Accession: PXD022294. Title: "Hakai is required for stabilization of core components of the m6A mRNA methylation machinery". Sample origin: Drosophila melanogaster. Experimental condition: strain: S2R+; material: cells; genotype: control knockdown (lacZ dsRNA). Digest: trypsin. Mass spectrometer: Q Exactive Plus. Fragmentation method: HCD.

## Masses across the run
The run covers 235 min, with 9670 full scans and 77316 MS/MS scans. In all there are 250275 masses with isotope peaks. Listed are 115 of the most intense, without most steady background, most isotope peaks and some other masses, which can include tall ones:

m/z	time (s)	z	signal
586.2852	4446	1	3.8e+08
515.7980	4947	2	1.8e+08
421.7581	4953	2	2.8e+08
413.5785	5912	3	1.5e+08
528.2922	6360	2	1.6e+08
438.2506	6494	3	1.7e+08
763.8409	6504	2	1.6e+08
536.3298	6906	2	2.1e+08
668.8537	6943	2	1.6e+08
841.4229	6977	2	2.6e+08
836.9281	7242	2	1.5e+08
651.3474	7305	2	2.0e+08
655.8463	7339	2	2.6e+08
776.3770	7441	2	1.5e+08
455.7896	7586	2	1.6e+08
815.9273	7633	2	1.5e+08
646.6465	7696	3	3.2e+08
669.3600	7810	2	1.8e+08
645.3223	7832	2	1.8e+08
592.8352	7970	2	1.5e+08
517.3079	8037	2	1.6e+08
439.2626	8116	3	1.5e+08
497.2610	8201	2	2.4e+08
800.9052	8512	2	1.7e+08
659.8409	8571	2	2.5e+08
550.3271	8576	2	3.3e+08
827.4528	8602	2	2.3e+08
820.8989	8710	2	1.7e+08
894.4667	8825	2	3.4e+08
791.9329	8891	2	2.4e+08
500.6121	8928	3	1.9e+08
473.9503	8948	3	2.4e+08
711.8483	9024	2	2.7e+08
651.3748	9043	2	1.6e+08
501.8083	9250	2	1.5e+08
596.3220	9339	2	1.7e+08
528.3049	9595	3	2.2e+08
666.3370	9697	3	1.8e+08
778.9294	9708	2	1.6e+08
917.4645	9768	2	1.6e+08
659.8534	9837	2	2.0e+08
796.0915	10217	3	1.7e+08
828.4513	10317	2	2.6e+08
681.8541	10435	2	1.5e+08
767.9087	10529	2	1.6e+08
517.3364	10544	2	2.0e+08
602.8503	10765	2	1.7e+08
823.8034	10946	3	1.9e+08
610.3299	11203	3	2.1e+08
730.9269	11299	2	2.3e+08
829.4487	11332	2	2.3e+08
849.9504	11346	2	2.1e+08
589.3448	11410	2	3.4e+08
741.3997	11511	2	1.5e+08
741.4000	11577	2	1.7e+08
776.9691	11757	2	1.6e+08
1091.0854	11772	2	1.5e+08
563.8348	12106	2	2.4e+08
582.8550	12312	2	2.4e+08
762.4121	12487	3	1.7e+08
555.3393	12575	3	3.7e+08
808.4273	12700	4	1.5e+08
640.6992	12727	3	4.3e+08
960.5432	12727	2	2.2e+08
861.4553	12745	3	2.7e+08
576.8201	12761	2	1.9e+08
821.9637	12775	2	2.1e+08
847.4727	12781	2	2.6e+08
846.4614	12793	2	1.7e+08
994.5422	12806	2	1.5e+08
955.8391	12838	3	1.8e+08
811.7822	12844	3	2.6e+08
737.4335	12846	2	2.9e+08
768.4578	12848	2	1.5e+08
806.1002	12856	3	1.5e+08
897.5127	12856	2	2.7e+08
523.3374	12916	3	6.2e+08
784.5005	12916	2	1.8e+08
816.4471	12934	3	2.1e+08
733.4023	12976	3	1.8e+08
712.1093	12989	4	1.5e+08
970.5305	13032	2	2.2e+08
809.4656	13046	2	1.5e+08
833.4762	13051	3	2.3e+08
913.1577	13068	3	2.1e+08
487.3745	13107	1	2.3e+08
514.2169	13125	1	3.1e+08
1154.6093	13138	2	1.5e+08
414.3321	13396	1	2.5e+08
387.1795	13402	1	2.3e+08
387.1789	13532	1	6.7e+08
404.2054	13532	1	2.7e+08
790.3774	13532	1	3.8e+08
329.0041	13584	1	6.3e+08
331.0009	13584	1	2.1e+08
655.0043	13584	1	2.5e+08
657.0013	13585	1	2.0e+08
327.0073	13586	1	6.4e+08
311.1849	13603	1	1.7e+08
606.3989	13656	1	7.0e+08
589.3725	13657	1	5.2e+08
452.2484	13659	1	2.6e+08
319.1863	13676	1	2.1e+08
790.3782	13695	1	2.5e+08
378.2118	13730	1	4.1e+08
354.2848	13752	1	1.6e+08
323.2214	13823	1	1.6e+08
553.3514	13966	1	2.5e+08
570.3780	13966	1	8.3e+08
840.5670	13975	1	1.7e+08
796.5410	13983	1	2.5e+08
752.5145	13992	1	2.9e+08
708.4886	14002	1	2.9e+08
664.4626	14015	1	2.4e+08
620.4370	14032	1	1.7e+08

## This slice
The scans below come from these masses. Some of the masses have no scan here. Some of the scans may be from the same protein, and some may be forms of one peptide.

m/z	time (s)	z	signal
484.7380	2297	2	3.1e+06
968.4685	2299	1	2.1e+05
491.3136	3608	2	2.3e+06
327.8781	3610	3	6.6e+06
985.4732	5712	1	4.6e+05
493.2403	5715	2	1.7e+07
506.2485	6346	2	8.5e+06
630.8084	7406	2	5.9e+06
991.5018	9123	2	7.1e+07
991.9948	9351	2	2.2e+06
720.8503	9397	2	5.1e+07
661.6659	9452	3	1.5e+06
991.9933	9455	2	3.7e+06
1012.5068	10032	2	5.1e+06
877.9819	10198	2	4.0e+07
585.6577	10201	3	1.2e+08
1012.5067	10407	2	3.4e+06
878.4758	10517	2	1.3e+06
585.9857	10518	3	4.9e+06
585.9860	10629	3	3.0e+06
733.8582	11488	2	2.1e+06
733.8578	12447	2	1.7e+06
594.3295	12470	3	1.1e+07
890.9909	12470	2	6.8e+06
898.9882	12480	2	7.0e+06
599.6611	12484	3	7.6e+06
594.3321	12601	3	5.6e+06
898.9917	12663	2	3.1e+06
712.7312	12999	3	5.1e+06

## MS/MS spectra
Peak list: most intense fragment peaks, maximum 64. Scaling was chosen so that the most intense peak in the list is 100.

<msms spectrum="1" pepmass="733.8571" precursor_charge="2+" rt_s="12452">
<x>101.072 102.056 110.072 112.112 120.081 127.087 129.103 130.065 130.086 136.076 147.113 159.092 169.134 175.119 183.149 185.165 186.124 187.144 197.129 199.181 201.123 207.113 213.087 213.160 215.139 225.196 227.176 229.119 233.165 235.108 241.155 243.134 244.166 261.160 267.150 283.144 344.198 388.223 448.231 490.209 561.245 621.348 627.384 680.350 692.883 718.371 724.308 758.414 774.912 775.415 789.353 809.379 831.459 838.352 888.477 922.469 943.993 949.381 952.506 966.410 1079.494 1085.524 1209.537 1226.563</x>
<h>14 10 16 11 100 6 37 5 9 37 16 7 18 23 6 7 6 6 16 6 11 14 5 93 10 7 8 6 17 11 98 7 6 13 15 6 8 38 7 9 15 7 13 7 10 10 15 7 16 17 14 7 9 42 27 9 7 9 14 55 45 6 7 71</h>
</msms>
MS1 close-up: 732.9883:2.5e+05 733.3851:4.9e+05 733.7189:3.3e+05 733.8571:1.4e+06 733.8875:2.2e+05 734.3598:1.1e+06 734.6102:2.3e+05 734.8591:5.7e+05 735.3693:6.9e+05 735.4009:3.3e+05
Ranked matches:
#1 (+26)-TLFLQNYAC(nem)SR, probability 70%
Protein: Coatomer subunit alpha (alphaCOP, Q9W0B8), if the peptide is right
Identified fragments: 101.07 = imm(Q), 120.08 = imm(F), 136.08 = imm(Y), 175.12 = y1, 207.11 = internal YA-CO, 213.16 = a2, 233.17 = internal LF-CO, 235.11 = internal YA, 241.16 = b2, 261.16 = internal LF, 388.22 = b3, 490.21 = y3, 561.25 = y4, 724.31 = y5, 838.35 = y6, 949.38 = y7-NH3, 966.41 = y7, 1079.49 = y8, 1209.54 = y9-NH3, 1226.56 = y9

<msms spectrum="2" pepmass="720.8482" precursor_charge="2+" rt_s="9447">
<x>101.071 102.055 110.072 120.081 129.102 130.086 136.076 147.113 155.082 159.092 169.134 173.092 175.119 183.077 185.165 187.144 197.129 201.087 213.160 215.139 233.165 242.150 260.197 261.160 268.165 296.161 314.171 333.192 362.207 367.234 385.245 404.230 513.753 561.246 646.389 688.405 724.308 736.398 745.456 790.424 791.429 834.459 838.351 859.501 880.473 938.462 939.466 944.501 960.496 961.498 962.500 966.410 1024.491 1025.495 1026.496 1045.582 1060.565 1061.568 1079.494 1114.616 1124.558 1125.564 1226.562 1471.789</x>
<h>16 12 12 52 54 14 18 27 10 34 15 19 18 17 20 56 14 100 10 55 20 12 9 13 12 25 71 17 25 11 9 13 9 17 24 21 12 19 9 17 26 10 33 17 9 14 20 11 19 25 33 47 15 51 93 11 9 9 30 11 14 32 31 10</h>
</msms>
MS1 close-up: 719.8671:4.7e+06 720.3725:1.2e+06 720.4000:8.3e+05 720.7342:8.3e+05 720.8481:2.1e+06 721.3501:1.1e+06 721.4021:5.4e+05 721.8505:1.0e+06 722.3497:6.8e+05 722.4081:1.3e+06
Ranked matches:
#1 TLFLQNYAC(nem)SR, probability 99%
Protein: Coatomer subunit alpha (alphaCOP, Q9W0B8)
Identified fragments: 101.07 = imm(Q), 120.08 = imm(F), 136.08 = imm(Y), 175.12 = y1, 187.14 = a2, 197.13 = b2-H2O, 215.14 = b2, 362.21 = b3, 561.25 = y4, 724.31 = y5, 838.35 = y6, 966.41 = y7, 1079.49 = y8, 1226.56 = y9
Probable co-eluting peptide: KLSYPVPVTEWNVTELRK/3 at m/z 720.40, with 147.11 = y1, 646.39 = y5, 688.41 = b6, 745.46 = y6, 859.50 = y7, 1045.58 = y8, 1114.62 = b10, 1471.79 = y12

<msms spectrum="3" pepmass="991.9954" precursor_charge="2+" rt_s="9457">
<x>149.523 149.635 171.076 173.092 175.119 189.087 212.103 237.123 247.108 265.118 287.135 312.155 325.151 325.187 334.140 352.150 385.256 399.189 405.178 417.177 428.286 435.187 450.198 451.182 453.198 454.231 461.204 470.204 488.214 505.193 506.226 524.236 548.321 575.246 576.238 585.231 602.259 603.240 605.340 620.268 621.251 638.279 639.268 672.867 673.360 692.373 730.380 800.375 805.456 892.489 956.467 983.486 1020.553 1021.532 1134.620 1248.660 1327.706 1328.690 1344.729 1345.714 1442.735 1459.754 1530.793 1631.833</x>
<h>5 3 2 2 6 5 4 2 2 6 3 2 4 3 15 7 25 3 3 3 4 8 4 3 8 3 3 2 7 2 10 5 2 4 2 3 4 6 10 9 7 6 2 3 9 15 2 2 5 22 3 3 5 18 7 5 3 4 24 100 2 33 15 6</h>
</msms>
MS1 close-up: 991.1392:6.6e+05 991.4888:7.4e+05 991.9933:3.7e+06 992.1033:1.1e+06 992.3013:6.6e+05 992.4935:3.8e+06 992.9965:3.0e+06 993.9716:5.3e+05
Ranked matches:
#1 TSYTANPNLQ(deam)SLSGYPLR, probability 98%
Protein: Coatomer subunit alpha (alphaCOP, Q9W0B8)
Identified fragments: 171.08 = b2-H2O, 173.09 = internal TA, 175.12 = y1, 189.09 = b2, 212.10 = internal NP, 237.12 = internal YT-CO, 247.11 = internal YT-H2O, 265.12 = internal YT, 287.14 = internal TAN, 325.19 = internal PNL, 334.14 = b3-H2O, 352.15 = b3, 385.26 = y3, 405.18 = internal SGYP, 435.19 = b4-H2O, 450.20 = internal YTAN, 453.20 = b4, 454.23 = internal PNLQ(deam), 506.23 = b5-H2O, 524.24 = b5, 548.32 = y4, 605.34 = y5, 620.27 = b6-H2O, 621.25 = b6-NH3, 638.28 = b6, 673.36 = y12++, 692.37 = y6, 730.38 = y13++, 805.46 = y7, 892.49 = y8, 983.49 = prec-NH3++, 1021.53 = y9, 1134.62 = y10, 1248.66 = y11, 1327.71 = y12-H2O, 1328.69 = y12-NH3, 1345.71 = y12, 1442.74 = y13-NH3, 1459.75 = y13, 1530.79 = y14, 1631.83 = y15

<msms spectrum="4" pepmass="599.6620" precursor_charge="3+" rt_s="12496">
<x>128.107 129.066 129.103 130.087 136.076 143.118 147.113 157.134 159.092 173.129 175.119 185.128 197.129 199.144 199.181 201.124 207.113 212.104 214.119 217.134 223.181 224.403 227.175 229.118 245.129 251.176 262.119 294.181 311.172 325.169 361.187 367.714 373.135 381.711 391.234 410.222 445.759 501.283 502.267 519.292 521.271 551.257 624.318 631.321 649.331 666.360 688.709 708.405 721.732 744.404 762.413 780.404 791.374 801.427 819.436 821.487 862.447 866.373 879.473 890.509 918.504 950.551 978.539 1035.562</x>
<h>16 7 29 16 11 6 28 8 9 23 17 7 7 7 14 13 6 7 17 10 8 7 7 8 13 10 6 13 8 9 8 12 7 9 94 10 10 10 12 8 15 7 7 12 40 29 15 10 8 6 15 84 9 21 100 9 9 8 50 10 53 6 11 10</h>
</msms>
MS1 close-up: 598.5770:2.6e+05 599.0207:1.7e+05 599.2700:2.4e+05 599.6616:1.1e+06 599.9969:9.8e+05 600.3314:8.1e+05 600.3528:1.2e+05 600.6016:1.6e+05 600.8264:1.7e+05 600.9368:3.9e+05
Ranked matches:
#1 (ac)-LLHDQLGVVNFQPFK, probability 80%
Protein: Coatomer subunit alpha (alphaCOP, Q9W0B8), if the peptide is right
Identified fragments: 128.11 = a1, 129.10 = y1-H2O, 130.09 = y1-NH3, 147.11 = y1, 199.14 = internal VV, 214.12 = internal VN, 217.13 = internal PF-CO, 245.13 = internal PF, 251.18 = b2-H2O, 262.12 = internal NF, 294.18 = y2, 325.17 = b5++, 361.19 = internal VNF, 381.71 = b6++, 391.23 = y3, 410.22 = b7++, 501.28 = y4-H2O, 502.27 = y4-NH3, 519.29 = y4, 521.27 = b4, 631.32 = b5-H2O, 649.33 = b5, 666.36 = y5, 744.40 = b6-H2O, 762.41 = b6, 780.40 = y6, 801.43 = b7-H2O, 819.44 = b7, 862.45 = y7-NH3, 879.47 = y7, 890.51 = a8, 918.50 = b8, 978.54 = y8, 1035.56 = y9

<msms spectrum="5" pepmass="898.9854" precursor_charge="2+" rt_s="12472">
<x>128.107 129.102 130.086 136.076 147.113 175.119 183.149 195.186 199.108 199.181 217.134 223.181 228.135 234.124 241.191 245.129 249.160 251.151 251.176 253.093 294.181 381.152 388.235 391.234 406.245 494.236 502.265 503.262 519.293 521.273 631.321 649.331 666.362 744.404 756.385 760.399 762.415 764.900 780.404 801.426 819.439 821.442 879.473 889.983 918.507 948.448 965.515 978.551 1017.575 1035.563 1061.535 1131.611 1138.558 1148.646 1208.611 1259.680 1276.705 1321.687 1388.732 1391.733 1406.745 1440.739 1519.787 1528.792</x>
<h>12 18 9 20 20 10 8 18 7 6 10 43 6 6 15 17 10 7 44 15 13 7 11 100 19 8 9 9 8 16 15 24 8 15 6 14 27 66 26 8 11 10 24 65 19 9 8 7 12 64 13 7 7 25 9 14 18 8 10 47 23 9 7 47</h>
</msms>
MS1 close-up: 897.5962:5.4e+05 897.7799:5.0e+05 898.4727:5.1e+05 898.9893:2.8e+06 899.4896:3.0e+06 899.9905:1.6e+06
Ranked matches:
#1 (ac)-LLHDQLGVVNFQPFK, probability 85%
Protein: Coatomer subunit alpha (alphaCOP, Q9W0B8)
Identified fragments: 128.11 = a1, 129.10 = y1-H2O, 130.09 = y1-NH3, 147.11 = y1, 217.13 = internal PF-CO, 241.19 = a2, 245.13 = internal PF, 251.15 = internal LH, 251.18 = b2-H2O, 253.09 = internal HD, 294.18 = y2, 381.15 = internal HDQ, 388.24 = b3-H2O, 391.23 = y3, 406.25 = b3, 494.24 = internal LHDQ, 502.27 = y4-NH3, 503.26 = b4-H2O, 519.29 = y4, 521.27 = b4, 631.32 = b5-H2O, 649.33 = b5, 666.36 = y5, 744.40 = b6-H2O, 756.39 = y13-NH3++, 762.42 = b6, 764.90 = y13++, 780.40 = y6, 801.43 = b7-H2O, 819.44 = b7, 821.44 = y14++, 879.47 = y7, 889.98 = prec-H2O++, 918.51 = b8, 1017.58 = b9, 1035.56 = y9, 1131.61 = b10, 1148.65 = y10, 1259.68 = y11-NH3, 1276.71 = y11, 1388.73 = b12-H2O, 1391.73 = y12, 1406.75 = b12, 1528.79 = y13

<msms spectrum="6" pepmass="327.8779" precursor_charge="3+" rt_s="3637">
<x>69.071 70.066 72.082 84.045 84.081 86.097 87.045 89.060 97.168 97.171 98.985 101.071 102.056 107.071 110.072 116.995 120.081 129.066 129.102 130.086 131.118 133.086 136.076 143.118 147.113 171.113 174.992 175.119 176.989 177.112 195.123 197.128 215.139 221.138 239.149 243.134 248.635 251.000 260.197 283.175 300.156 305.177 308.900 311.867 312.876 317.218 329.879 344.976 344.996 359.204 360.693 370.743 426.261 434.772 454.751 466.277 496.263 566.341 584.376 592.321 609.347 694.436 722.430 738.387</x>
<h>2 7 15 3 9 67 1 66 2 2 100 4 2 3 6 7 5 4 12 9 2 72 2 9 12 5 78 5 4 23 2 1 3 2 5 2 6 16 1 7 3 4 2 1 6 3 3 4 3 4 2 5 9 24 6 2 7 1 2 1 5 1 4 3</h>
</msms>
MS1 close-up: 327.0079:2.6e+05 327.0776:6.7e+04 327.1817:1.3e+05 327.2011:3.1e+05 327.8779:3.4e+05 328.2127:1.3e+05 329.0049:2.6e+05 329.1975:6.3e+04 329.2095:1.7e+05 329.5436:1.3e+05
Ranked matches:
#1 LQRPAVGIK, probability 99%
Protein: Coatomer subunit alpha (alphaCOP, Q9W0B8)
Identified fragments: 70.07 = imm(P), 72.08 = imm(V), 84.05 = imm(Q-NH3), 84.08 = imm(K-NH3), 86.10 = imm(L/I), 101.07 = imm(Q), 129.10 = y1-H2O, 130.09 = y1-NH3, 147.11 = y1, 239.15 = b4-H2O++, 260.20 = y2, 317.22 = y3, 370.74 = y7++, 426.26 = y8-NH3++, 434.77 = y8++, 566.34 = b5, 584.38 = y6, 694.44 = a7, 722.43 = b7

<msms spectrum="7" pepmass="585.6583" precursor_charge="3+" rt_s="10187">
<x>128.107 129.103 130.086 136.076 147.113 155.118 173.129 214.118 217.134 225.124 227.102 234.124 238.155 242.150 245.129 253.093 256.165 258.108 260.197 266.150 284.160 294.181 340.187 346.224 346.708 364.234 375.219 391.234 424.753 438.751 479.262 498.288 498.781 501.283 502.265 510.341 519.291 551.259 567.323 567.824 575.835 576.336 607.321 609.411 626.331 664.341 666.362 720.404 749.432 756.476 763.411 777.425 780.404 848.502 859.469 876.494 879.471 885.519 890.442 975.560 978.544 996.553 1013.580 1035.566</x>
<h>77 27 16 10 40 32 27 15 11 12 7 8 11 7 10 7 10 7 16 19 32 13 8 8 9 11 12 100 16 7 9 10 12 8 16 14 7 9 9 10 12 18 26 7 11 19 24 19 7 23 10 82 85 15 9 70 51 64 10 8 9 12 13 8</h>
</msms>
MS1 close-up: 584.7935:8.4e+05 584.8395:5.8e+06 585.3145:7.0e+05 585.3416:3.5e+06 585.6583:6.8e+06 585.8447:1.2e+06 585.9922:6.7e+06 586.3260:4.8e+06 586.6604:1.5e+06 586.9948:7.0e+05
Compared with scan 5, the neutral mass is about 42.00 Da lighter. Recurring here: that scan's y1, y2, y3, y4, y5, y6, y7 and y9. Shifted by that mass: that scan's b3 to 364.23, b4 to 479.26, b5 to 607.32, b6 to 720.40, b7 to 777.43.
Ranked matches:
#1 LLHDQLGVVNFQPFK, probability 99%
Protein: Coatomer subunit alpha (alphaCOP, Q9W0B8)
Identified fragments: 129.10 = y1-H2O, 130.09 = y1-NH3, 147.11 = y1, 214.12 = internal VN, 217.13 = internal PF-CO, 242.15 = internal QL, 245.13 = internal PF, 253.09 = internal HD, 256.17 = internal GVV, 294.18 = y2, 346.22 = b3-H2O, 364.23 = b3, 391.23 = y3, 438.75 = b8++, 479.26 = b4, 501.28 = y4-H2O, 502.27 = y4-NH3, 519.29 = y4, 607.32 = b5, 666.36 = y5, 720.40 = b6, 749.43 = a7, 777.43 = b7, 780.40 = y6, 848.50 = a8, 859.47 = b8-NH3, 876.49 = b8, 879.47 = y7, 975.56 = b9, 978.54 = y8, 1035.57 = y9

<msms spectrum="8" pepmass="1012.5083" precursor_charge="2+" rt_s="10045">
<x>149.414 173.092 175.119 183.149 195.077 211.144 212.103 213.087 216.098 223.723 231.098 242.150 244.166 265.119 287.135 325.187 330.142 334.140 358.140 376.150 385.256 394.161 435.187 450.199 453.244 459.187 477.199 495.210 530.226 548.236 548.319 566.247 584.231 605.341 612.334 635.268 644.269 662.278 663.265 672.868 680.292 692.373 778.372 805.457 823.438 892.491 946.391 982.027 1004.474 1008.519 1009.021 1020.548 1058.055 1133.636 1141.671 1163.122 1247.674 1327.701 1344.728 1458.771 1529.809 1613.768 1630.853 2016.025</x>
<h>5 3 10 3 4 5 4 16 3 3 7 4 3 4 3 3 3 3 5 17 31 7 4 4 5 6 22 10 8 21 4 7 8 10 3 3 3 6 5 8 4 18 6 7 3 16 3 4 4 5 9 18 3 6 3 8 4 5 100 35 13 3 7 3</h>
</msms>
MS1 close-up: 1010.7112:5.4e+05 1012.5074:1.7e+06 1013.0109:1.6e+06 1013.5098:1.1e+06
Against scan 3, the neutral mass is about 41.03 Da heavier. Shared peaks include scan 3's y1, y3, y4, y5, y6, y7 and y8.
Ranked matches:
#1 (ac)-TSYTANPNLQSLSGYPLR, probability 75%
Protein: Coatomer subunit alpha (alphaCOP, Q9W0B8), if the peptide is right
Identified fragments: 173.09 = internal TA, 175.12 = y1, 183.15 = internal PL-CO, 211.14 = internal PL, 212.10 = internal NP, 213.09 = b2-H2O, 216.10 = internal QS, 231.10 = b2, 242.15 = internal LQ, 265.12 = internal YT, 287.14 = internal TAN, 325.19 = internal PNL, 376.15 = b3-H2O, 385.26 = y3, 394.16 = b3, 450.20 = internal YTAN, 453.24 = internal PNLQ, 477.20 = b4-H2O, 495.21 = b4, 548.24 = b5-H2O, 548.32 = y4, 566.25 = b5, 605.34 = y5, 662.28 = b6-H2O, 663.27 = b6-NH3, 672.87 = y12++, 680.29 = b6, 692.37 = y6, 805.46 = y7, 892.49 = y8, 1004.47 = b9, 1020.55 = y9, 1133.64 = y10, 1247.67 = y11, 1327.70 = y12-NH3, 1344.73 = y12, 1458.77 = y13, 1529.81 = y14, 1630.85 = y15

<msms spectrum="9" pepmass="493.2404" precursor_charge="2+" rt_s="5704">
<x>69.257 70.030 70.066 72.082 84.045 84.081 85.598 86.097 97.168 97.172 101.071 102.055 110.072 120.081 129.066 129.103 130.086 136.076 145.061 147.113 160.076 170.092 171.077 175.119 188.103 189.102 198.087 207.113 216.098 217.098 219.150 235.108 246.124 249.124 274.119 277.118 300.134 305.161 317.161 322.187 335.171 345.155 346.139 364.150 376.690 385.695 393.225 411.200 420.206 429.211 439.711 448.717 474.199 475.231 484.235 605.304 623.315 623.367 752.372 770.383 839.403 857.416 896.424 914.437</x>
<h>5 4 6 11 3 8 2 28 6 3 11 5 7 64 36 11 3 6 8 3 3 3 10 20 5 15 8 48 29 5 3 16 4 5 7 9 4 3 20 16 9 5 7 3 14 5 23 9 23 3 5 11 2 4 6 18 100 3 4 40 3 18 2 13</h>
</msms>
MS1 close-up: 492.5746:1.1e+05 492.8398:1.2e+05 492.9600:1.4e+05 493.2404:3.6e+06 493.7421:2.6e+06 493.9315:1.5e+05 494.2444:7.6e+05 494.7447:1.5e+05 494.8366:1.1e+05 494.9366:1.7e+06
Ranked matches:
#1 AGSFETAFR, probability 99%
Protein: Coatomer subunit alpha (alphaCOP, Q9W0B8)
Identified fragments: 84.05 = imm(E-H2O), 101.07 = a2, 102.06 = imm(E), 120.08 = imm(F), 129.07 = b2, 145.06 = internal GS, 175.12 = y1, 188.10 = a3, 198.09 = b3-H2O, 207.11 = internal SF-CO, 216.10 = b3, 217.10 = internal SF-H2O, 235.11 = internal SF, 249.12 = internal FE-CO, 277.12 = internal FE, 305.16 = y2-NH3, 322.19 = y2, 345.16 = b4-H2O, 346.14 = internal SFE-H2O, 364.15 = internal SFE, 376.69 = y6-H2O++, 385.70 = y6++, 393.23 = y3, 420.21 = y7-H2O++, 429.21 = y7++, 448.72 = y8-H2O++, 474.20 = b5-H2O, 484.24 = prec-H2O++, 605.30 = y5-H2O, 623.32 = y5, 752.37 = y6-H2O, 770.38 = y6, 839.40 = y7-H2O, 857.42 = y7, 896.42 = y8-H2O, 914.44 = y8

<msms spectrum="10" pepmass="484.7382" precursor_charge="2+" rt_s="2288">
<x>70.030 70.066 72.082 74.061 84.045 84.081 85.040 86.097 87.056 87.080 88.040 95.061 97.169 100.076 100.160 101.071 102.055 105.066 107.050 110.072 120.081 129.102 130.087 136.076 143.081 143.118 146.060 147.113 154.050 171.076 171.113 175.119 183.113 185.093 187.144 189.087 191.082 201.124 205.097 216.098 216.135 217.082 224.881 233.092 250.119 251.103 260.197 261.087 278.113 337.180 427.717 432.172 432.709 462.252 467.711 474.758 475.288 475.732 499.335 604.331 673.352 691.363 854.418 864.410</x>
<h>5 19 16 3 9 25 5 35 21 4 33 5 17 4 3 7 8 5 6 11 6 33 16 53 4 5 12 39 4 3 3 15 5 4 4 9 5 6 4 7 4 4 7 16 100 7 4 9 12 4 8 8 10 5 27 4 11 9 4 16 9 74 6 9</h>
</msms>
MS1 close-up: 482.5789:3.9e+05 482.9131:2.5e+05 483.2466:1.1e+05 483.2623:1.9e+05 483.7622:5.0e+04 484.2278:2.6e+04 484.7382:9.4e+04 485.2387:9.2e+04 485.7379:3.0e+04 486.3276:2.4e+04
Ranked matches:
#1 NYSETNIK, probability 99%
Protein: Coatomer subunit alpha (alphaCOP, Q9W0B8)
Identified fragments: 74.06 = imm(T), 84.05 = imm(E-H2O), 84.08 = imm(K-NH3), 86.10 = imm(L/I), 87.06 = a1, 102.06 = imm(E), 129.10 = y1-H2O, 130.09 = y1-NH3, 136.08 = imm(Y), 147.11 = y1, 189.09 = internal SE-CO, 216.10 = internal TN, 217.08 = internal SE, 233.09 = internal YS-H2O, 250.12 = a2, 251.10 = internal YS, 260.20 = y2, 261.09 = b2-NH3, 278.11 = b2, 337.18 = y6-H2O++, 427.72 = y7++, 432.17 = internal SETN, 475.29 = y4, 475.73 = prec-H2O++, 604.33 = y5, 673.35 = y6-H2O, 691.36 = y6, 854.42 = y7

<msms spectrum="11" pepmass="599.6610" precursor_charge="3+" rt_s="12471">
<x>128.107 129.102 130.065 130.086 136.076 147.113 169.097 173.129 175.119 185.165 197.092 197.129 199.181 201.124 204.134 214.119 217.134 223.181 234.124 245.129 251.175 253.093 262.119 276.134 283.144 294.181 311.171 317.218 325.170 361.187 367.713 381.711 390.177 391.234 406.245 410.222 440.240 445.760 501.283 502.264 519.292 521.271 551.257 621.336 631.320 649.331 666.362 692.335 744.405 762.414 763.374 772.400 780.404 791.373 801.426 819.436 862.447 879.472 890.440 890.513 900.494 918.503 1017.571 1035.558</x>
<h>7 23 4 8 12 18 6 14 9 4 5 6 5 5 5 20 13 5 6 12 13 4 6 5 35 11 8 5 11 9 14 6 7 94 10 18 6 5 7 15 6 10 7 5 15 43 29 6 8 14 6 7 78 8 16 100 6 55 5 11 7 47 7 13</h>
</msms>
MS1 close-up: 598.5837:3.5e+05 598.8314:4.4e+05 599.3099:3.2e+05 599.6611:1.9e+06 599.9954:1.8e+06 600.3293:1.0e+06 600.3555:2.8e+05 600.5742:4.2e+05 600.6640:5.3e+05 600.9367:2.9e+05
Same neutral mass as scan 5, in a different charge state and at about the same time. The peaks in common include scan 5's y1, y2, y3, y4, y5, y6, y7 and y9.
Ranked matches:
#1 (ac)-LLHDQLGVVNFQPFK, probability 80%
Protein: Coatomer subunit alpha (alphaCOP, Q9W0B8), if the peptide is right
Identified fragments: 128.11 = a1, 129.10 = y1-H2O, 130.09 = y1-NH3, 147.11 = y1, 214.12 = internal VN, 217.13 = internal PF-CO, 234.12 = internal NF-CO, 245.13 = internal PF, 251.18 = b2-H2O, 253.09 = internal HD, 262.12 = internal NF, 276.13 = internal FQ, 294.18 = y2, 325.17 = b5++, 361.19 = internal VNF, 381.71 = b6++, 390.18 = internal NFQ, 391.23 = y3, 406.25 = b3, 410.22 = b7++, 440.24 = y7++, 501.28 = y4-H2O, 502.26 = y4-NH3, 519.29 = y4, 521.27 = b4, 621.34 = a5, 631.32 = b5-H2O, 649.33 = b5, 666.36 = y5, 744.41 = b6-H2O, 762.41 = b6, 763.37 = y6-NH3, 780.40 = y6, 801.43 = b7-H2O, 819.44 = b7, 862.45 = y7-NH3, 879.47 = y7, 890.51 = a8, 900.49 = b8-H2O, 918.50 = b8, 1017.57 = b9, 1035.56 = y9

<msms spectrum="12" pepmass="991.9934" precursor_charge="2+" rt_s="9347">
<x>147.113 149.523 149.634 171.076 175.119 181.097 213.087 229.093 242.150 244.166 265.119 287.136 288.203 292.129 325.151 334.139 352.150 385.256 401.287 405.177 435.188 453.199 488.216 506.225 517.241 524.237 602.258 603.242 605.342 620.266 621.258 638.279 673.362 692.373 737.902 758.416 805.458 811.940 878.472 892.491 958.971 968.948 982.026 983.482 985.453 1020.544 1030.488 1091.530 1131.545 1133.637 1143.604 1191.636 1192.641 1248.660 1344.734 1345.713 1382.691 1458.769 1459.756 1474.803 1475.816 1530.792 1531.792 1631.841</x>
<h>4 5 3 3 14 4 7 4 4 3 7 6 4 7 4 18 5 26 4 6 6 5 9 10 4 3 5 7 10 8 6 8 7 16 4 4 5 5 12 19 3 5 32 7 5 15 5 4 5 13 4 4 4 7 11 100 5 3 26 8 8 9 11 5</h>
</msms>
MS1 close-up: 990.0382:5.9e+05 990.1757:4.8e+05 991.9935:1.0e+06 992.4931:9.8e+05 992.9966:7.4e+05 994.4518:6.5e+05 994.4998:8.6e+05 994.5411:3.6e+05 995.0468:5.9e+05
Same precursor as scan 3, but 2 min earlier. A modification may sit on another residue here, which would move the fragments between the two sites. Recurring here: that scan's y7, y8, y11, y12, y12++, y13, y14 and y15.
Ranked matches:
#1 TSYTANPN(deam)LQSLSGYPLR, probability 99%
Protein: Coatomer subunit alpha (alphaCOP, Q9W0B8)
Identified fragments: 171.08 = b2-H2O, 175.12 = y1, 213.09 = internal PN(deam), 242.15 = internal LQ, 265.12 = internal YT, 287.14 = internal TAN, 288.20 = y2, 334.14 = b3-H2O, 352.15 = b3, 385.26 = y3, 405.18 = internal SGYP, 435.19 = b4-H2O, 453.20 = b4, 506.23 = b5-H2O, 524.24 = b5, 605.34 = y5, 620.27 = b6-H2O, 621.26 = b6-NH3, 638.28 = b6, 673.36 = y12++, 692.37 = y6, 805.46 = y7, 892.49 = y8, 983.48 = prec-NH3++, 1020.54 = y9, 1133.64 = y10, 1248.66 = y11, 1345.71 = y12, 1459.76 = y13, 1530.79 = y14, 1531.79 = y14 13C, 1631.84 = y15

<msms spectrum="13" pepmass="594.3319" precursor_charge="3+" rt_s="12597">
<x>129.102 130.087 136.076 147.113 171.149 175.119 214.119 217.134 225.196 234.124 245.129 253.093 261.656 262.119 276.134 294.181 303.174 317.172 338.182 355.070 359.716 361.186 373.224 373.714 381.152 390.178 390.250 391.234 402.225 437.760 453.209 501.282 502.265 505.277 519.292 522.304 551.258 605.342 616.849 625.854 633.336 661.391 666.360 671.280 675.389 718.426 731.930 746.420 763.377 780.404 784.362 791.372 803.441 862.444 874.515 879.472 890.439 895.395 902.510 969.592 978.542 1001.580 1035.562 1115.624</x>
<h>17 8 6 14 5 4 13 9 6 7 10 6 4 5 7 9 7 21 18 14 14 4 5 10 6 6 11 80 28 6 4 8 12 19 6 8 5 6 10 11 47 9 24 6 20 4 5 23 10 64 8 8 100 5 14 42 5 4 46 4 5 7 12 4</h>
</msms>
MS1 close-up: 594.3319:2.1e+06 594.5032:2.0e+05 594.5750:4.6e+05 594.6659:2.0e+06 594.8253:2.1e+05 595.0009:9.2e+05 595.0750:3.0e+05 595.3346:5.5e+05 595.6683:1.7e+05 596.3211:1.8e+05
Compared with scan 7, this peptide measures about 26.02 Da heavier. Recurring here: that scan's y2, y3, y4, y5, y6, y7, y8 and y9. Shifted by that mass: that scan's b3 to 390.25, b4 to 505.28, b5 to 633.34, b6 to 746.42, b7 to 803.44.
Ranked matches:
#1 (+26)-LLHDQLGVVNFQPFK, probability 85%
Protein: Coatomer subunit alpha (alphaCOP, Q9W0B8)
Identified fragments: 129.10 = y1-H2O, 130.09 = y1-NH3, 147.11 = y1, 214.12 = internal VN, 217.13 = internal PF-CO, 225.20 = a2, 234.12 = internal NF-CO, 245.13 = internal PF, 253.09 = internal HD, 262.12 = internal NF, 276.13 = internal FQ, 294.18 = y2, 317.17 = b5++, 361.19 = internal VNF, 373.22 = y3-H2O, 373.71 = b6++, 381.15 = internal HDQ, 390.18 = internal NFQ, 390.25 = b3, 391.23 = y3, 402.23 = b7++, 501.28 = y4-H2O, 502.27 = y4-NH3, 505.28 = b4, 519.29 = y4, 605.34 = a5, 633.34 = b5, 666.36 = y5, 718.43 = a6, 746.42 = b6, 763.38 = y6-NH3, 780.40 = y6, 803.44 = b7, 862.44 = y7-NH3, 874.52 = a8, 879.47 = y7, 902.51 = b8, 978.54 = y8, 1001.58 = b9, 1035.56 = y9, 1115.62 = b10

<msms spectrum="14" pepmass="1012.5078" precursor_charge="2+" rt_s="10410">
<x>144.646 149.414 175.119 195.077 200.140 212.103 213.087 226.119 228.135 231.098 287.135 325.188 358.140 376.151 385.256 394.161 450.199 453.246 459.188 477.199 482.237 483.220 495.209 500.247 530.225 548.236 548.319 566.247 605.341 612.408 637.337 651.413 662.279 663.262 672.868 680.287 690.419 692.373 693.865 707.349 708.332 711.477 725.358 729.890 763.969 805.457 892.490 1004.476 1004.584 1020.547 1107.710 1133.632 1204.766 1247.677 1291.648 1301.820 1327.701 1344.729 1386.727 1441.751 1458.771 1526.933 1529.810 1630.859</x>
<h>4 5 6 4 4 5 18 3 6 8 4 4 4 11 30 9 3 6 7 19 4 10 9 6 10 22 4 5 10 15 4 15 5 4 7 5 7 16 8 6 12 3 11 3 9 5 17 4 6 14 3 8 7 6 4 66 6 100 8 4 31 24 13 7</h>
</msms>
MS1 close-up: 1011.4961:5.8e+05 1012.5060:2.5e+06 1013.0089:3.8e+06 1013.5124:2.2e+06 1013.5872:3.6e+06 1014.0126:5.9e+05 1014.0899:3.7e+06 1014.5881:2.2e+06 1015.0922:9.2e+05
Against scan 3, this peptide measures about 41.02 Da heavier. Shared peaks include scan 3's y1, y3, y4, y5, y6, y7 and y8.
Ranked matches:
#1 (ac)-TSYTANPNLQSLSGYPLR, probability 75%
Protein: Coatomer subunit alpha (alphaCOP, Q9W0B8), if the peptide is right
Identified fragments: 175.12 = y1, 200.14 = internal NL-CO, 212.10 = internal NP, 213.09 = b2-H2O, 228.14 = internal NL, 231.10 = b2, 287.14 = internal TAN, 325.19 = internal PNL, 376.15 = b3-H2O, 385.26 = y3, 394.16 = b3, 450.20 = internal YTAN, 453.25 = internal PNLQ, 477.20 = b4-H2O, 495.21 = b4, 548.24 = b5-H2O, 548.32 = y4, 566.25 = b5, 605.34 = y5, 662.28 = b6-H2O, 663.26 = b6-NH3, 672.87 = y12++, 680.29 = b6, 692.37 = y6, 729.89 = y13++, 805.46 = y7, 892.49 = y8, 1004.48 = b9, 1020.55 = y9, 1133.63 = y10, 1247.68 = y11, 1327.70 = y12-NH3, 1344.73 = y12, 1441.75 = y13-NH3, 1458.77 = y13, 1529.81 = y14, 1630.86 = y15

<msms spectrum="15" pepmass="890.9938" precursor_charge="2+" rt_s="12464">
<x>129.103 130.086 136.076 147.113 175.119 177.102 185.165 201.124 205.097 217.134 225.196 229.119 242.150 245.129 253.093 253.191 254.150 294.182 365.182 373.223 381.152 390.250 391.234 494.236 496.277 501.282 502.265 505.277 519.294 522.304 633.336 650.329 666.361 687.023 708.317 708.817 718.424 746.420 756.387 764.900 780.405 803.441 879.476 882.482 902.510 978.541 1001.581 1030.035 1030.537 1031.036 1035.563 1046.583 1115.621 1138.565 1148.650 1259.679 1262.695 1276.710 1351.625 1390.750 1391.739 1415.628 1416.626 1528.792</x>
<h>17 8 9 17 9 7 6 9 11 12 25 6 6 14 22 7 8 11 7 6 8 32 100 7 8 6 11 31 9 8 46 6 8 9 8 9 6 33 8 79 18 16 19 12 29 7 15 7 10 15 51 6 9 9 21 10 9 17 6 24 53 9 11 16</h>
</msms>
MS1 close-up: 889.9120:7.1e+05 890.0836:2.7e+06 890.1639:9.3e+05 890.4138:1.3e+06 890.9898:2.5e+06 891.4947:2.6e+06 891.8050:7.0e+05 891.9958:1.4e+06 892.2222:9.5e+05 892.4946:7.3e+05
Same neutral mass as scan 13, at another charge, but 2 min earlier. Recurring here: that scan's y2, y3, y4, y5, y6, y7, y8 and y9.
Ranked matches:
#1 (+26)-LLHDQLGVVNFQPFK, probability 85%
Protein: Coatomer subunit alpha (alphaCOP, Q9W0B8)
Identified fragments: 129.10 = y1-H2O, 130.09 = y1-NH3, 147.11 = y1, 217.13 = internal PF-CO, 225.20 = a2, 242.15 = internal QL, 245.13 = internal PF, 253.09 = internal HD, 253.19 = b2, 294.18 = y2, 373.22 = y3-H2O, 381.15 = internal HDQ, 390.25 = b3, 391.23 = y3, 494.24 = internal LHDQ, 501.28 = y4-H2O, 502.27 = y4-NH3, 505.28 = b4, 519.29 = y4, 633.34 = b5, 666.36 = y5, 718.42 = a6, 746.42 = b6, 756.39 = y13-NH3++, 764.90 = y13++, 780.41 = y6, 803.44 = b7, 879.48 = y7, 882.48 = prec-NH3++, 902.51 = b8, 978.54 = y8, 1001.58 = b9, 1035.56 = y9, 1115.62 = b10, 1148.65 = y10, 1259.68 = y11-NH3, 1262.70 = b11, 1276.71 = y11, 1390.75 = b12, 1391.74 = y12, 1528.79 = y13

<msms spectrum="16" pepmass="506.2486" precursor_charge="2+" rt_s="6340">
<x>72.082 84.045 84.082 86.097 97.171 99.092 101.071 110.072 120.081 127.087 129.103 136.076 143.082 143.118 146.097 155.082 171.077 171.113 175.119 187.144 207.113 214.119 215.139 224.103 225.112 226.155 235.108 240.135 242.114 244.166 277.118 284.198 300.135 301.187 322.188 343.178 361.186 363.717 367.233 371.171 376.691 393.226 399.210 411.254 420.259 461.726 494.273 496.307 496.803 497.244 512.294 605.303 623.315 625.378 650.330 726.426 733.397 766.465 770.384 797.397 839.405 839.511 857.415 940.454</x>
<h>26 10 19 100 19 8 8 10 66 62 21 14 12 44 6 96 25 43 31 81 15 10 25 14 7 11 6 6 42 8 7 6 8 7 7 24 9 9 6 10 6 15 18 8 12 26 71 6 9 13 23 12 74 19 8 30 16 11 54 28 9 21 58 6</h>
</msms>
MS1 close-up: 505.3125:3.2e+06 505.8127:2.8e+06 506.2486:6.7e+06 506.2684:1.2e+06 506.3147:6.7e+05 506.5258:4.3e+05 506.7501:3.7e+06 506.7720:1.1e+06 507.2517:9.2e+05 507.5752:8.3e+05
Relative to scan 9, this peptide measures about 26.02 Da heavier. Recurring here: that scan's y1, y2, y3, y5, y6 and y7. Shifted by that mass: scan 9's b2 to 155.08, b3 to 242.11.
Ranked matches:
#1 (+26)-AGSFETAFR, probability 75%
Protein: Coatomer subunit alpha (alphaCOP, Q9W0B8), if the peptide is right
Identified fragments: 84.05 = imm(E-H2O), 120.08 = imm(F), 127.09 = a2, 155.08 = b2, 175.12 = y1, 207.11 = internal SF-CO, 214.12 = a3, 224.10 = b3-H2O, 235.11 = internal SF, 242.11 = b3, 277.12 = internal FE, 322.19 = y2, 371.17 = b4-H2O, 376.69 = y6-H2O++, 393.23 = y3, 494.27 = y4, 497.24 = prec-H2O++, 605.30 = y5-H2O, 623.32 = y5, 770.38 = y6, 839.41 = y7-H2O, 857.42 = y7

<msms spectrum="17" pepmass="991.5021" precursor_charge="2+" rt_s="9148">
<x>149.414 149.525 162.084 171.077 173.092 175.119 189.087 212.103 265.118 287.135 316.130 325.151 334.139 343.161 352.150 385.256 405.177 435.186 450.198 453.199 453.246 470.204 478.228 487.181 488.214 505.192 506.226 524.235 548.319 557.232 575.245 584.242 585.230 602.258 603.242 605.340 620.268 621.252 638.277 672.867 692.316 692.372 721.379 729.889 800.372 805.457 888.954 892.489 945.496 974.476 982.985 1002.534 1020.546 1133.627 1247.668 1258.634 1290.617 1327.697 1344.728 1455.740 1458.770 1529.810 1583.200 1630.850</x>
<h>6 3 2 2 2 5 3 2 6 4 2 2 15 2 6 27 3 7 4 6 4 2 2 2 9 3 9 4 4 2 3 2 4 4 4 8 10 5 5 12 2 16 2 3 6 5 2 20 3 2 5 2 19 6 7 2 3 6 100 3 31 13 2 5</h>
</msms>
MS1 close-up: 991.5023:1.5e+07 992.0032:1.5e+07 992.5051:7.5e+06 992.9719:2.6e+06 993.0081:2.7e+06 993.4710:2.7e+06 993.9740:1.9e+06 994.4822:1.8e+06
Relative to scan 12, the neutral mass is about 0.98 Da lighter. Shared peaks include scan 12's y1, y3, y5, y6, y7, y8, y9 and y10. Moved by the same mass, divided by the ion's charge: scan 12's y11 to 1247.67, y12 to 1344.73, y12++ to 672.87, y13 to 1458.77, y14 to 1529.81.
Ranked matches:
#1 TSYTANPNLQSLSGYPLR, probability 99%
Protein: Coatomer subunit alpha (alphaCOP, Q9W0B8)
Identified fragments: 171.08 = b2-H2O, 173.09 = internal TA, 175.12 = y1, 189.09 = b2, 212.10 = internal NP, 265.12 = internal YT, 287.14 = internal TAN, 334.14 = b3-H2O, 352.15 = b3, 385.26 = y3, 405.18 = internal SGYP, 435.19 = b4-H2O, 450.20 = internal YTAN, 453.20 = b4, 453.25 = internal PNLQ, 506.23 = b5-H2O, 524.24 = b5, 548.32 = y4, 605.34 = y5, 620.27 = b6-H2O, 621.25 = b6-NH3, 638.28 = b6, 672.87 = y12++, 692.37 = y6, 721.38 = y13-NH3++, 729.89 = y13++, 805.46 = y7, 888.95 = y16-NH3++, 892.49 = y8, 982.99 = prec-NH3++, 1002.53 = y9-H2O, 1020.55 = y9, 1133.63 = y10, 1247.67 = y11, 1327.70 = y12-NH3, 1344.73 = y12, 1458.77 = y13, 1529.81 = y14, 1630.85 = y15

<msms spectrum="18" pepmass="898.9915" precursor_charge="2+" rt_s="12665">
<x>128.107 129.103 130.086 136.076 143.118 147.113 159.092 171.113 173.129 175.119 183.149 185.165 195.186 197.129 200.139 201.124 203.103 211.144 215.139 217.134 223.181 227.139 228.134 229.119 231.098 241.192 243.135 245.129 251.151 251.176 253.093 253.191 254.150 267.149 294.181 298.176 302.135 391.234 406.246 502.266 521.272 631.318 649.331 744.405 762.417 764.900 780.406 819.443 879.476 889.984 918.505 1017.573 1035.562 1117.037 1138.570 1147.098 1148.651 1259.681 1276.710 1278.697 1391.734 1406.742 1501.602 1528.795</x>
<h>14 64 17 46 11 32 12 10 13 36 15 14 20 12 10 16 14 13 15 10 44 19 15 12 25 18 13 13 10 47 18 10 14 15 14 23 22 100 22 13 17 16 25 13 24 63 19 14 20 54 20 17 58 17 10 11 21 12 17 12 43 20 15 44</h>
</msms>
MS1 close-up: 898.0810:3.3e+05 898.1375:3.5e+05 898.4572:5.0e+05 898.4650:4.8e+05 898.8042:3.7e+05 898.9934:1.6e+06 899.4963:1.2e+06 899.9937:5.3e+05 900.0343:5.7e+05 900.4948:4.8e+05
The same precursor as scan 5, but 3 min later. Shared peaks include that scan's y6, y7, y9, y10, y11, y12, y13 and y13++.
Ranked matches:
#1 (ac)-LLHDQLGVVNFQPFK, probability 80%
Protein: Coatomer subunit alpha (alphaCOP, Q9W0B8), if the peptide is right
Identified fragments: 128.11 = a1, 129.10 = y1-H2O, 130.09 = y1-NH3, 143.12 = internal LG-CO, 147.11 = y1, 171.11 = internal LG, 217.13 = internal PF-CO, 241.19 = a2, 245.13 = internal PF, 251.15 = internal LH, 251.18 = b2-H2O, 253.09 = internal HD, 294.18 = y2, 391.23 = y3, 406.25 = b3, 502.27 = y4-NH3, 521.27 = b4, 631.32 = b5-H2O, 649.33 = b5, 744.41 = b6-H2O, 762.42 = b6, 764.90 = y13++, 780.41 = y6, 819.44 = b7, 879.48 = y7, 889.98 = prec-H2O++, 918.51 = b8, 1017.57 = b9, 1035.56 = y9, 1148.65 = y10, 1259.68 = y11-NH3, 1276.71 = y11, 1278.70 = b11, 1391.73 = y12, 1406.74 = b12, 1528.80 = y13

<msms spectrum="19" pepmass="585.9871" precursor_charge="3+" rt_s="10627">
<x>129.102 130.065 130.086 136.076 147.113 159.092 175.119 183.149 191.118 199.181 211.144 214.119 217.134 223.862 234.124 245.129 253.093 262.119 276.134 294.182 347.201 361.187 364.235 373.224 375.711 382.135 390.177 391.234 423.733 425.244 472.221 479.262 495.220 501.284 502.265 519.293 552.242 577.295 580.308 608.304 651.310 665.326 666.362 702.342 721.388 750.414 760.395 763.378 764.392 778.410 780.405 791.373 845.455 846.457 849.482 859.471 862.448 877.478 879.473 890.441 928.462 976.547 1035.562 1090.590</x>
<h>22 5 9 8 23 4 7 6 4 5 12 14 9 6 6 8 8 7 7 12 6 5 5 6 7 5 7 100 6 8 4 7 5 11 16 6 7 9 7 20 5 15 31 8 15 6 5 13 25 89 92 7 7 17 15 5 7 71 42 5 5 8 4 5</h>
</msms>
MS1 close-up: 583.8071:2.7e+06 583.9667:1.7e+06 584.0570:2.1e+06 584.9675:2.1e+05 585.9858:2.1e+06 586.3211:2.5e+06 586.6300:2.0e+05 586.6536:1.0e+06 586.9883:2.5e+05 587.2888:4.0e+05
Compared with scan 7, the neutral mass is about 0.99 Da heavier. The peaks in common include scan 7's y1, y2, y3, y4, y5, y6, y7 and y9. Shifted by that mass: scan 7's b5 to 608.30, b6 to 721.39, b7 to 778.41, b8 to 877.48, b9 to 976.55.
Ranked matches:
#1 LLHDQ(deam)LGVVNFQPFK, probability 99%
Protein: Coatomer subunit alpha (alphaCOP, Q9W0B8)
Identified fragments: 129.10 = y1-H2O, 130.09 = y1-NH3, 147.11 = y1, 199.18 = a2, 214.12 = internal VN, 217.13 = internal PF-CO, 234.12 = internal NF-CO, 245.13 = internal PF, 253.09 = internal HD, 262.12 = internal NF, 276.13 = internal FQ, 294.18 = y2, 361.19 = internal VNF, 364.24 = b3, 373.22 = y3-H2O, 382.14 = internal HDQ(deam), 390.18 = internal NFQ, 391.23 = y3, 479.26 = b4, 495.22 = internal LHDQ(deam), 501.28 = y4-H2O, 502.27 = y4-NH3, 519.29 = y4, 580.31 = prec-NH3+++, 608.30 = b5, 666.36 = y5, 721.39 = b6, 750.41 = a7, 760.40 = b7-H2O, 763.38 = y6-NH3, 778.41 = b7, 780.41 = y6, 849.48 = a8, 859.47 = b8-H2O, 862.45 = y7-NH3, 877.48 = b8, 879.47 = y7, 976.55 = b9, 1035.56 = y9, 1090.59 = b10

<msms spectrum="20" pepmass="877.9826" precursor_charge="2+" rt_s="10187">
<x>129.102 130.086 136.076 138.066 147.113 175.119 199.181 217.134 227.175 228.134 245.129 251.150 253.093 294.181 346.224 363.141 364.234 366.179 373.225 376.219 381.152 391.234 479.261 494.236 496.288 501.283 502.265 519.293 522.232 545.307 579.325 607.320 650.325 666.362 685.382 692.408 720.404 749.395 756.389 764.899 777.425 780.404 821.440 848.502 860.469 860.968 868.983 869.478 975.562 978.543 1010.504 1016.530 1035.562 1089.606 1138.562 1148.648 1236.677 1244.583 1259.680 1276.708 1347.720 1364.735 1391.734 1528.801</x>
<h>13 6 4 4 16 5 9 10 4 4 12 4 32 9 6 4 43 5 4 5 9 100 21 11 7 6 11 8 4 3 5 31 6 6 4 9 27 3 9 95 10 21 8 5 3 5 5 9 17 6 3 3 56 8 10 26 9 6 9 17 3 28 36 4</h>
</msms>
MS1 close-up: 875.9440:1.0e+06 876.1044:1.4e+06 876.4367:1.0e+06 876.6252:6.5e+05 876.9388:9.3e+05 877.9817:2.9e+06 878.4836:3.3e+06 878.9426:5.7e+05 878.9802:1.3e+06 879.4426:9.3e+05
The same neutral mass as scan 7, in a different charge state and at about the same time. Recurring here: scan 7's y1, y2, y3, y4, y5, y6, y8 and y9.
Ranked matches:
#1 LLHDQLGVVNFQPFK, probability 99%
Protein: Coatomer subunit alpha (alphaCOP, Q9W0B8)
Identified fragments: 129.10 = y1-H2O, 130.09 = y1-NH3, 147.11 = y1, 199.18 = a2, 217.13 = internal PF-CO, 227.18 = b2, 245.13 = internal PF, 251.15 = internal LH, 253.09 = internal HD, 294.18 = y2, 346.22 = b3-H2O, 364.23 = b3, 366.18 = internal LHD, 373.23 = y3-H2O, 381.15 = internal HDQ, 391.23 = y3, 479.26 = b4, 494.24 = internal LHDQ, 501.28 = y4-H2O, 502.27 = y4-NH3, 519.29 = y4, 545.31 = b10++, 579.33 = a5, 607.32 = b5, 666.36 = y5, 692.41 = a6, 720.40 = b6, 756.39 = y13-NH3++, 764.90 = y13++, 777.43 = b7, 780.40 = y6, 821.44 = y14++, 868.98 = prec-H2O++, 869.48 = prec-NH3++, 975.56 = b9, 978.54 = y8, 1035.56 = y9, 1089.61 = b10, 1148.65 = y10, 1236.68 = b11, 1259.68 = y11-NH3, 1276.71 = y11, 1364.74 = b12, 1391.73 = y12, 1528.80 = y13

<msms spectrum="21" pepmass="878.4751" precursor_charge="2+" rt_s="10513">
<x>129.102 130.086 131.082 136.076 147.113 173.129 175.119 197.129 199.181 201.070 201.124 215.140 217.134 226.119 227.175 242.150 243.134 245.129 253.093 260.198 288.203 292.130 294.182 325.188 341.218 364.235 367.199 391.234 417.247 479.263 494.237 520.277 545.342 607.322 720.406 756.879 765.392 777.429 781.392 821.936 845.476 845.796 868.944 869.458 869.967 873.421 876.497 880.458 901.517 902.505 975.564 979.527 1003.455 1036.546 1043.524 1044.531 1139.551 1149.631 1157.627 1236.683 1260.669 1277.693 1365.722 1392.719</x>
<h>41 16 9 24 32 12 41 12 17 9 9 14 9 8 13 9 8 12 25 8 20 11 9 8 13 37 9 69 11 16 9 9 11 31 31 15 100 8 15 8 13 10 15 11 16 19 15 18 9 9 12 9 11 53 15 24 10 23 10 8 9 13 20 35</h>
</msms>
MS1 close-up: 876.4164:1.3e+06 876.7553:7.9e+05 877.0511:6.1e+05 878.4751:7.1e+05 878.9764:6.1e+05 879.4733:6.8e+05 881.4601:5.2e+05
Same neutral mass as scan 19, at another charge, but 2 min earlier. A modification may sit on another residue here, which would move the fragments between the two sites. The peaks in common include scan 19's b3, b4, y1, y2 and y3.
Ranked matches:
#1 LLHDQLGVVNFQ(deam)PFK, probability 99%
Protein: Coatomer subunit alpha (alphaCOP, Q9W0B8)
Identified fragments: 129.10 = y1-H2O, 130.09 = y1-NH3, 147.11 = y1, 199.18 = a2, 217.13 = internal PF-CO, 227.18 = b2, 242.15 = internal QL, 245.13 = internal PF, 253.09 = internal HD, 294.18 = y2, 364.24 = b3, 391.23 = y3, 479.26 = b4, 494.24 = internal LHDQ, 520.28 = y4, 607.32 = b5, 720.41 = b6, 756.88 = y13-NH3++, 765.39 = y13++, 777.43 = b7, 781.39 = y6, 821.94 = y14++, 869.97 = prec-NH3++, 876.50 = b8, 880.46 = y7, 975.56 = b9, 979.53 = y8, 1036.55 = y9, 1149.63 = y10, 1236.68 = b11, 1260.67 = y11-NH3, 1277.69 = y11, 1365.72 = b12, 1392.72 = y12

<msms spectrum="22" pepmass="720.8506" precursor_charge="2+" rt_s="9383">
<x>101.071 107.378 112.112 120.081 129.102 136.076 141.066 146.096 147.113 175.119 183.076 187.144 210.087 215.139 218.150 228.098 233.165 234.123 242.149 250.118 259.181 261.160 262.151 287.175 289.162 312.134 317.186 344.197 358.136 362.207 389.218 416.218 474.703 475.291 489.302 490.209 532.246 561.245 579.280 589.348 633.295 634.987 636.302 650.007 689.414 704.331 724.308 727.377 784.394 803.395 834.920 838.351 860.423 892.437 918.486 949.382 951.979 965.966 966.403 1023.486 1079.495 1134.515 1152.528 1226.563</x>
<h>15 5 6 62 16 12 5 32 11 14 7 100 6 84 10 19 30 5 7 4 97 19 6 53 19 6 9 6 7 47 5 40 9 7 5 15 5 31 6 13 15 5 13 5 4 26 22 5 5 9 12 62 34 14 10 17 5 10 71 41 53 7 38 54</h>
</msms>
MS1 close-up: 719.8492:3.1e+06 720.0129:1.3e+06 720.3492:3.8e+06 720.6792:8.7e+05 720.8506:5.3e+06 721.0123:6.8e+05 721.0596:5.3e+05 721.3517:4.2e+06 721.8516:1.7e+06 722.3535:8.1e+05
The same precursor as scan 2. Recurring here: scan 2's b3, y1, y4, y5, y6, y7, y8 and y9.
Ranked matches:
#1 TLFLQNYAC(nem)SR, probability 99%
Protein: Coatomer subunit alpha (alphaCOP, Q9W0B8)
Identified fragments: 101.07 = imm(Q), 120.08 = imm(F), 136.08 = imm(Y), 175.12 = y1, 187.14 = a2, 215.14 = b2, 233.17 = internal LF-CO, 242.15 = internal LQ, 261.16 = internal LF, 262.15 = y2, 344.20 = b3-H2O, 362.21 = b3, 389.22 = internal FLQ, 474.70 = y7-H2O++, 475.29 = b4, 490.21 = y3, 561.25 = y4, 724.31 = y5, 838.35 = y6, 949.38 = y7-NH3, 966.40 = y7, 1079.50 = y8, 1226.56 = y9

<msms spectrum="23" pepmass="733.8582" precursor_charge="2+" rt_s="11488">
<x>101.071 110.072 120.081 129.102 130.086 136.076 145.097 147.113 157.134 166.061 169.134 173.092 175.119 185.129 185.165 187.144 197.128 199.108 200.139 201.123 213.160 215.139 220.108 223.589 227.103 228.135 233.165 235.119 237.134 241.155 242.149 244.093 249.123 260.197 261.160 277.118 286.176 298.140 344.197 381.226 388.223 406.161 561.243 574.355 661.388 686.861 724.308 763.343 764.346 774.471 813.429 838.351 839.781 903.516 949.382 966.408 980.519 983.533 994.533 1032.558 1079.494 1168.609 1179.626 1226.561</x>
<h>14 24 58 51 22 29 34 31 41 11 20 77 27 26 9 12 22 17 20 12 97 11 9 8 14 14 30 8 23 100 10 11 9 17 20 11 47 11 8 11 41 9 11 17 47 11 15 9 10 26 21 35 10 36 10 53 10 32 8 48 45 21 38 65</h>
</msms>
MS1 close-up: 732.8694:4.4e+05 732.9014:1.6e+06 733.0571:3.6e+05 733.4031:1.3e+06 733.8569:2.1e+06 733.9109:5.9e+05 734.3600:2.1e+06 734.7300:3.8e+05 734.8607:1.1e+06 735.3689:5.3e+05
Compared with scan 22, the neutral mass is about 26.02 Da heavier. The peaks in common include that scan's y1, y4, y5, y6, y7, y8 and y9. Moved by the same mass: that scan's b2 to 241.16, b3 to 388.22.
Ranked matches:
#1 (+26)-TLFLQNYAC(nem)SR, probability 75%
Protein: Coatomer subunit alpha (alphaCOP, Q9W0B8), if the peptide is right
Identified fragments: 101.07 = imm(Q), 120.08 = imm(F), 136.08 = imm(Y), 175.12 = y1, 213.16 = a2, 241.16 = b2, 388.22 = b3, 561.24 = y4, 724.31 = y5, 838.35 = y6, 949.38 = y7-NH3, 966.41 = y7, 1079.49 = y8, 1226.56 = y9

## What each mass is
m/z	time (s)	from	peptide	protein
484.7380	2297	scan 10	NYSETNIK	alphaCOP
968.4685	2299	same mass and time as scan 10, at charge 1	NYSETNIK	alphaCOP
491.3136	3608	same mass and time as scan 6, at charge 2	LQRPAVGIK	alphaCOP
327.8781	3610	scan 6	LQRPAVGIK	alphaCOP
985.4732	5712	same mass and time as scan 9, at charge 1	AGSFETAFR	alphaCOP
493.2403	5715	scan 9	AGSFETAFR	alphaCOP
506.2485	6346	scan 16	(+26)-AGSFETAFR (uncertain)	alphaCOP, if the peptide is right
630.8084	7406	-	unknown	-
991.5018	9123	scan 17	TSYTANPNLQSLSGYPLR	alphaCOP
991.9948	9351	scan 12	TSYTANPN(deam)LQSLSGYPLR	alphaCOP
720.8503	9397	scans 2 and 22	TLFLQNYAC(nem)SR	alphaCOP
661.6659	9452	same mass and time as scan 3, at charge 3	TSYTANPNLQ(deam)SLSGYPLR	alphaCOP
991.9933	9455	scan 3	TSYTANPNLQ(deam)SLSGYPLR	alphaCOP
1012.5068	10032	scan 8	(ac)-TSYTANPNLQSLSGYPLR (uncertain)	alphaCOP, if the peptide is right
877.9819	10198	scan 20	LLHDQLGVVNFQPFK	alphaCOP
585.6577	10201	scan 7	LLHDQLGVVNFQPFK	alphaCOP
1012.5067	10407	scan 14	(ac)-TSYTANPNLQSLSGYPLR (uncertain)	alphaCOP, if the peptide is right
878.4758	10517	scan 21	LLHDQLGVVNFQ(deam)PFK	alphaCOP
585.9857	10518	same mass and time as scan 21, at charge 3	LLHDQLGVVNFQ(deam)PFK	alphaCOP
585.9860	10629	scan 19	LLHDQ(deam)LGVVNFQPFK	alphaCOP
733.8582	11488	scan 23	(+26)-TLFLQNYAC(nem)SR (uncertain)	alphaCOP, if the peptide is right
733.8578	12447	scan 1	(+26)-TLFLQNYAC(nem)SR (uncertain)	alphaCOP, if the peptide is right
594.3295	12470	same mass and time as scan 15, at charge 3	(+26)-LLHDQLGVVNFQPFK	alphaCOP
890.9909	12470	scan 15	(+26)-LLHDQLGVVNFQPFK	alphaCOP
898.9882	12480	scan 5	(ac)-LLHDQLGVVNFQPFK	alphaCOP
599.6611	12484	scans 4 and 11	(ac)-LLHDQLGVVNFQPFK (uncertain)	alphaCOP, if the peptide is right
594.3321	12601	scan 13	(+26)-LLHDQLGVVNFQPFK	alphaCOP
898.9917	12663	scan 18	(ac)-LLHDQLGVVNFQPFK (uncertain)	alphaCOP, if the peptide is right
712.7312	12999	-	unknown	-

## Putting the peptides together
- Scans 2, 3, 5, 6, 7, 9, 10, 12, 13, 15, 17, 19, 20, 21 and 22: 6 peptides of Coatomer subunit alpha (alphaCOP, Q9W0B8). These scans cover residues 943-1012 of its 1234 residues. Scans 1, 4, 8, 11, 14, 16, 18 and 23 may belong here too.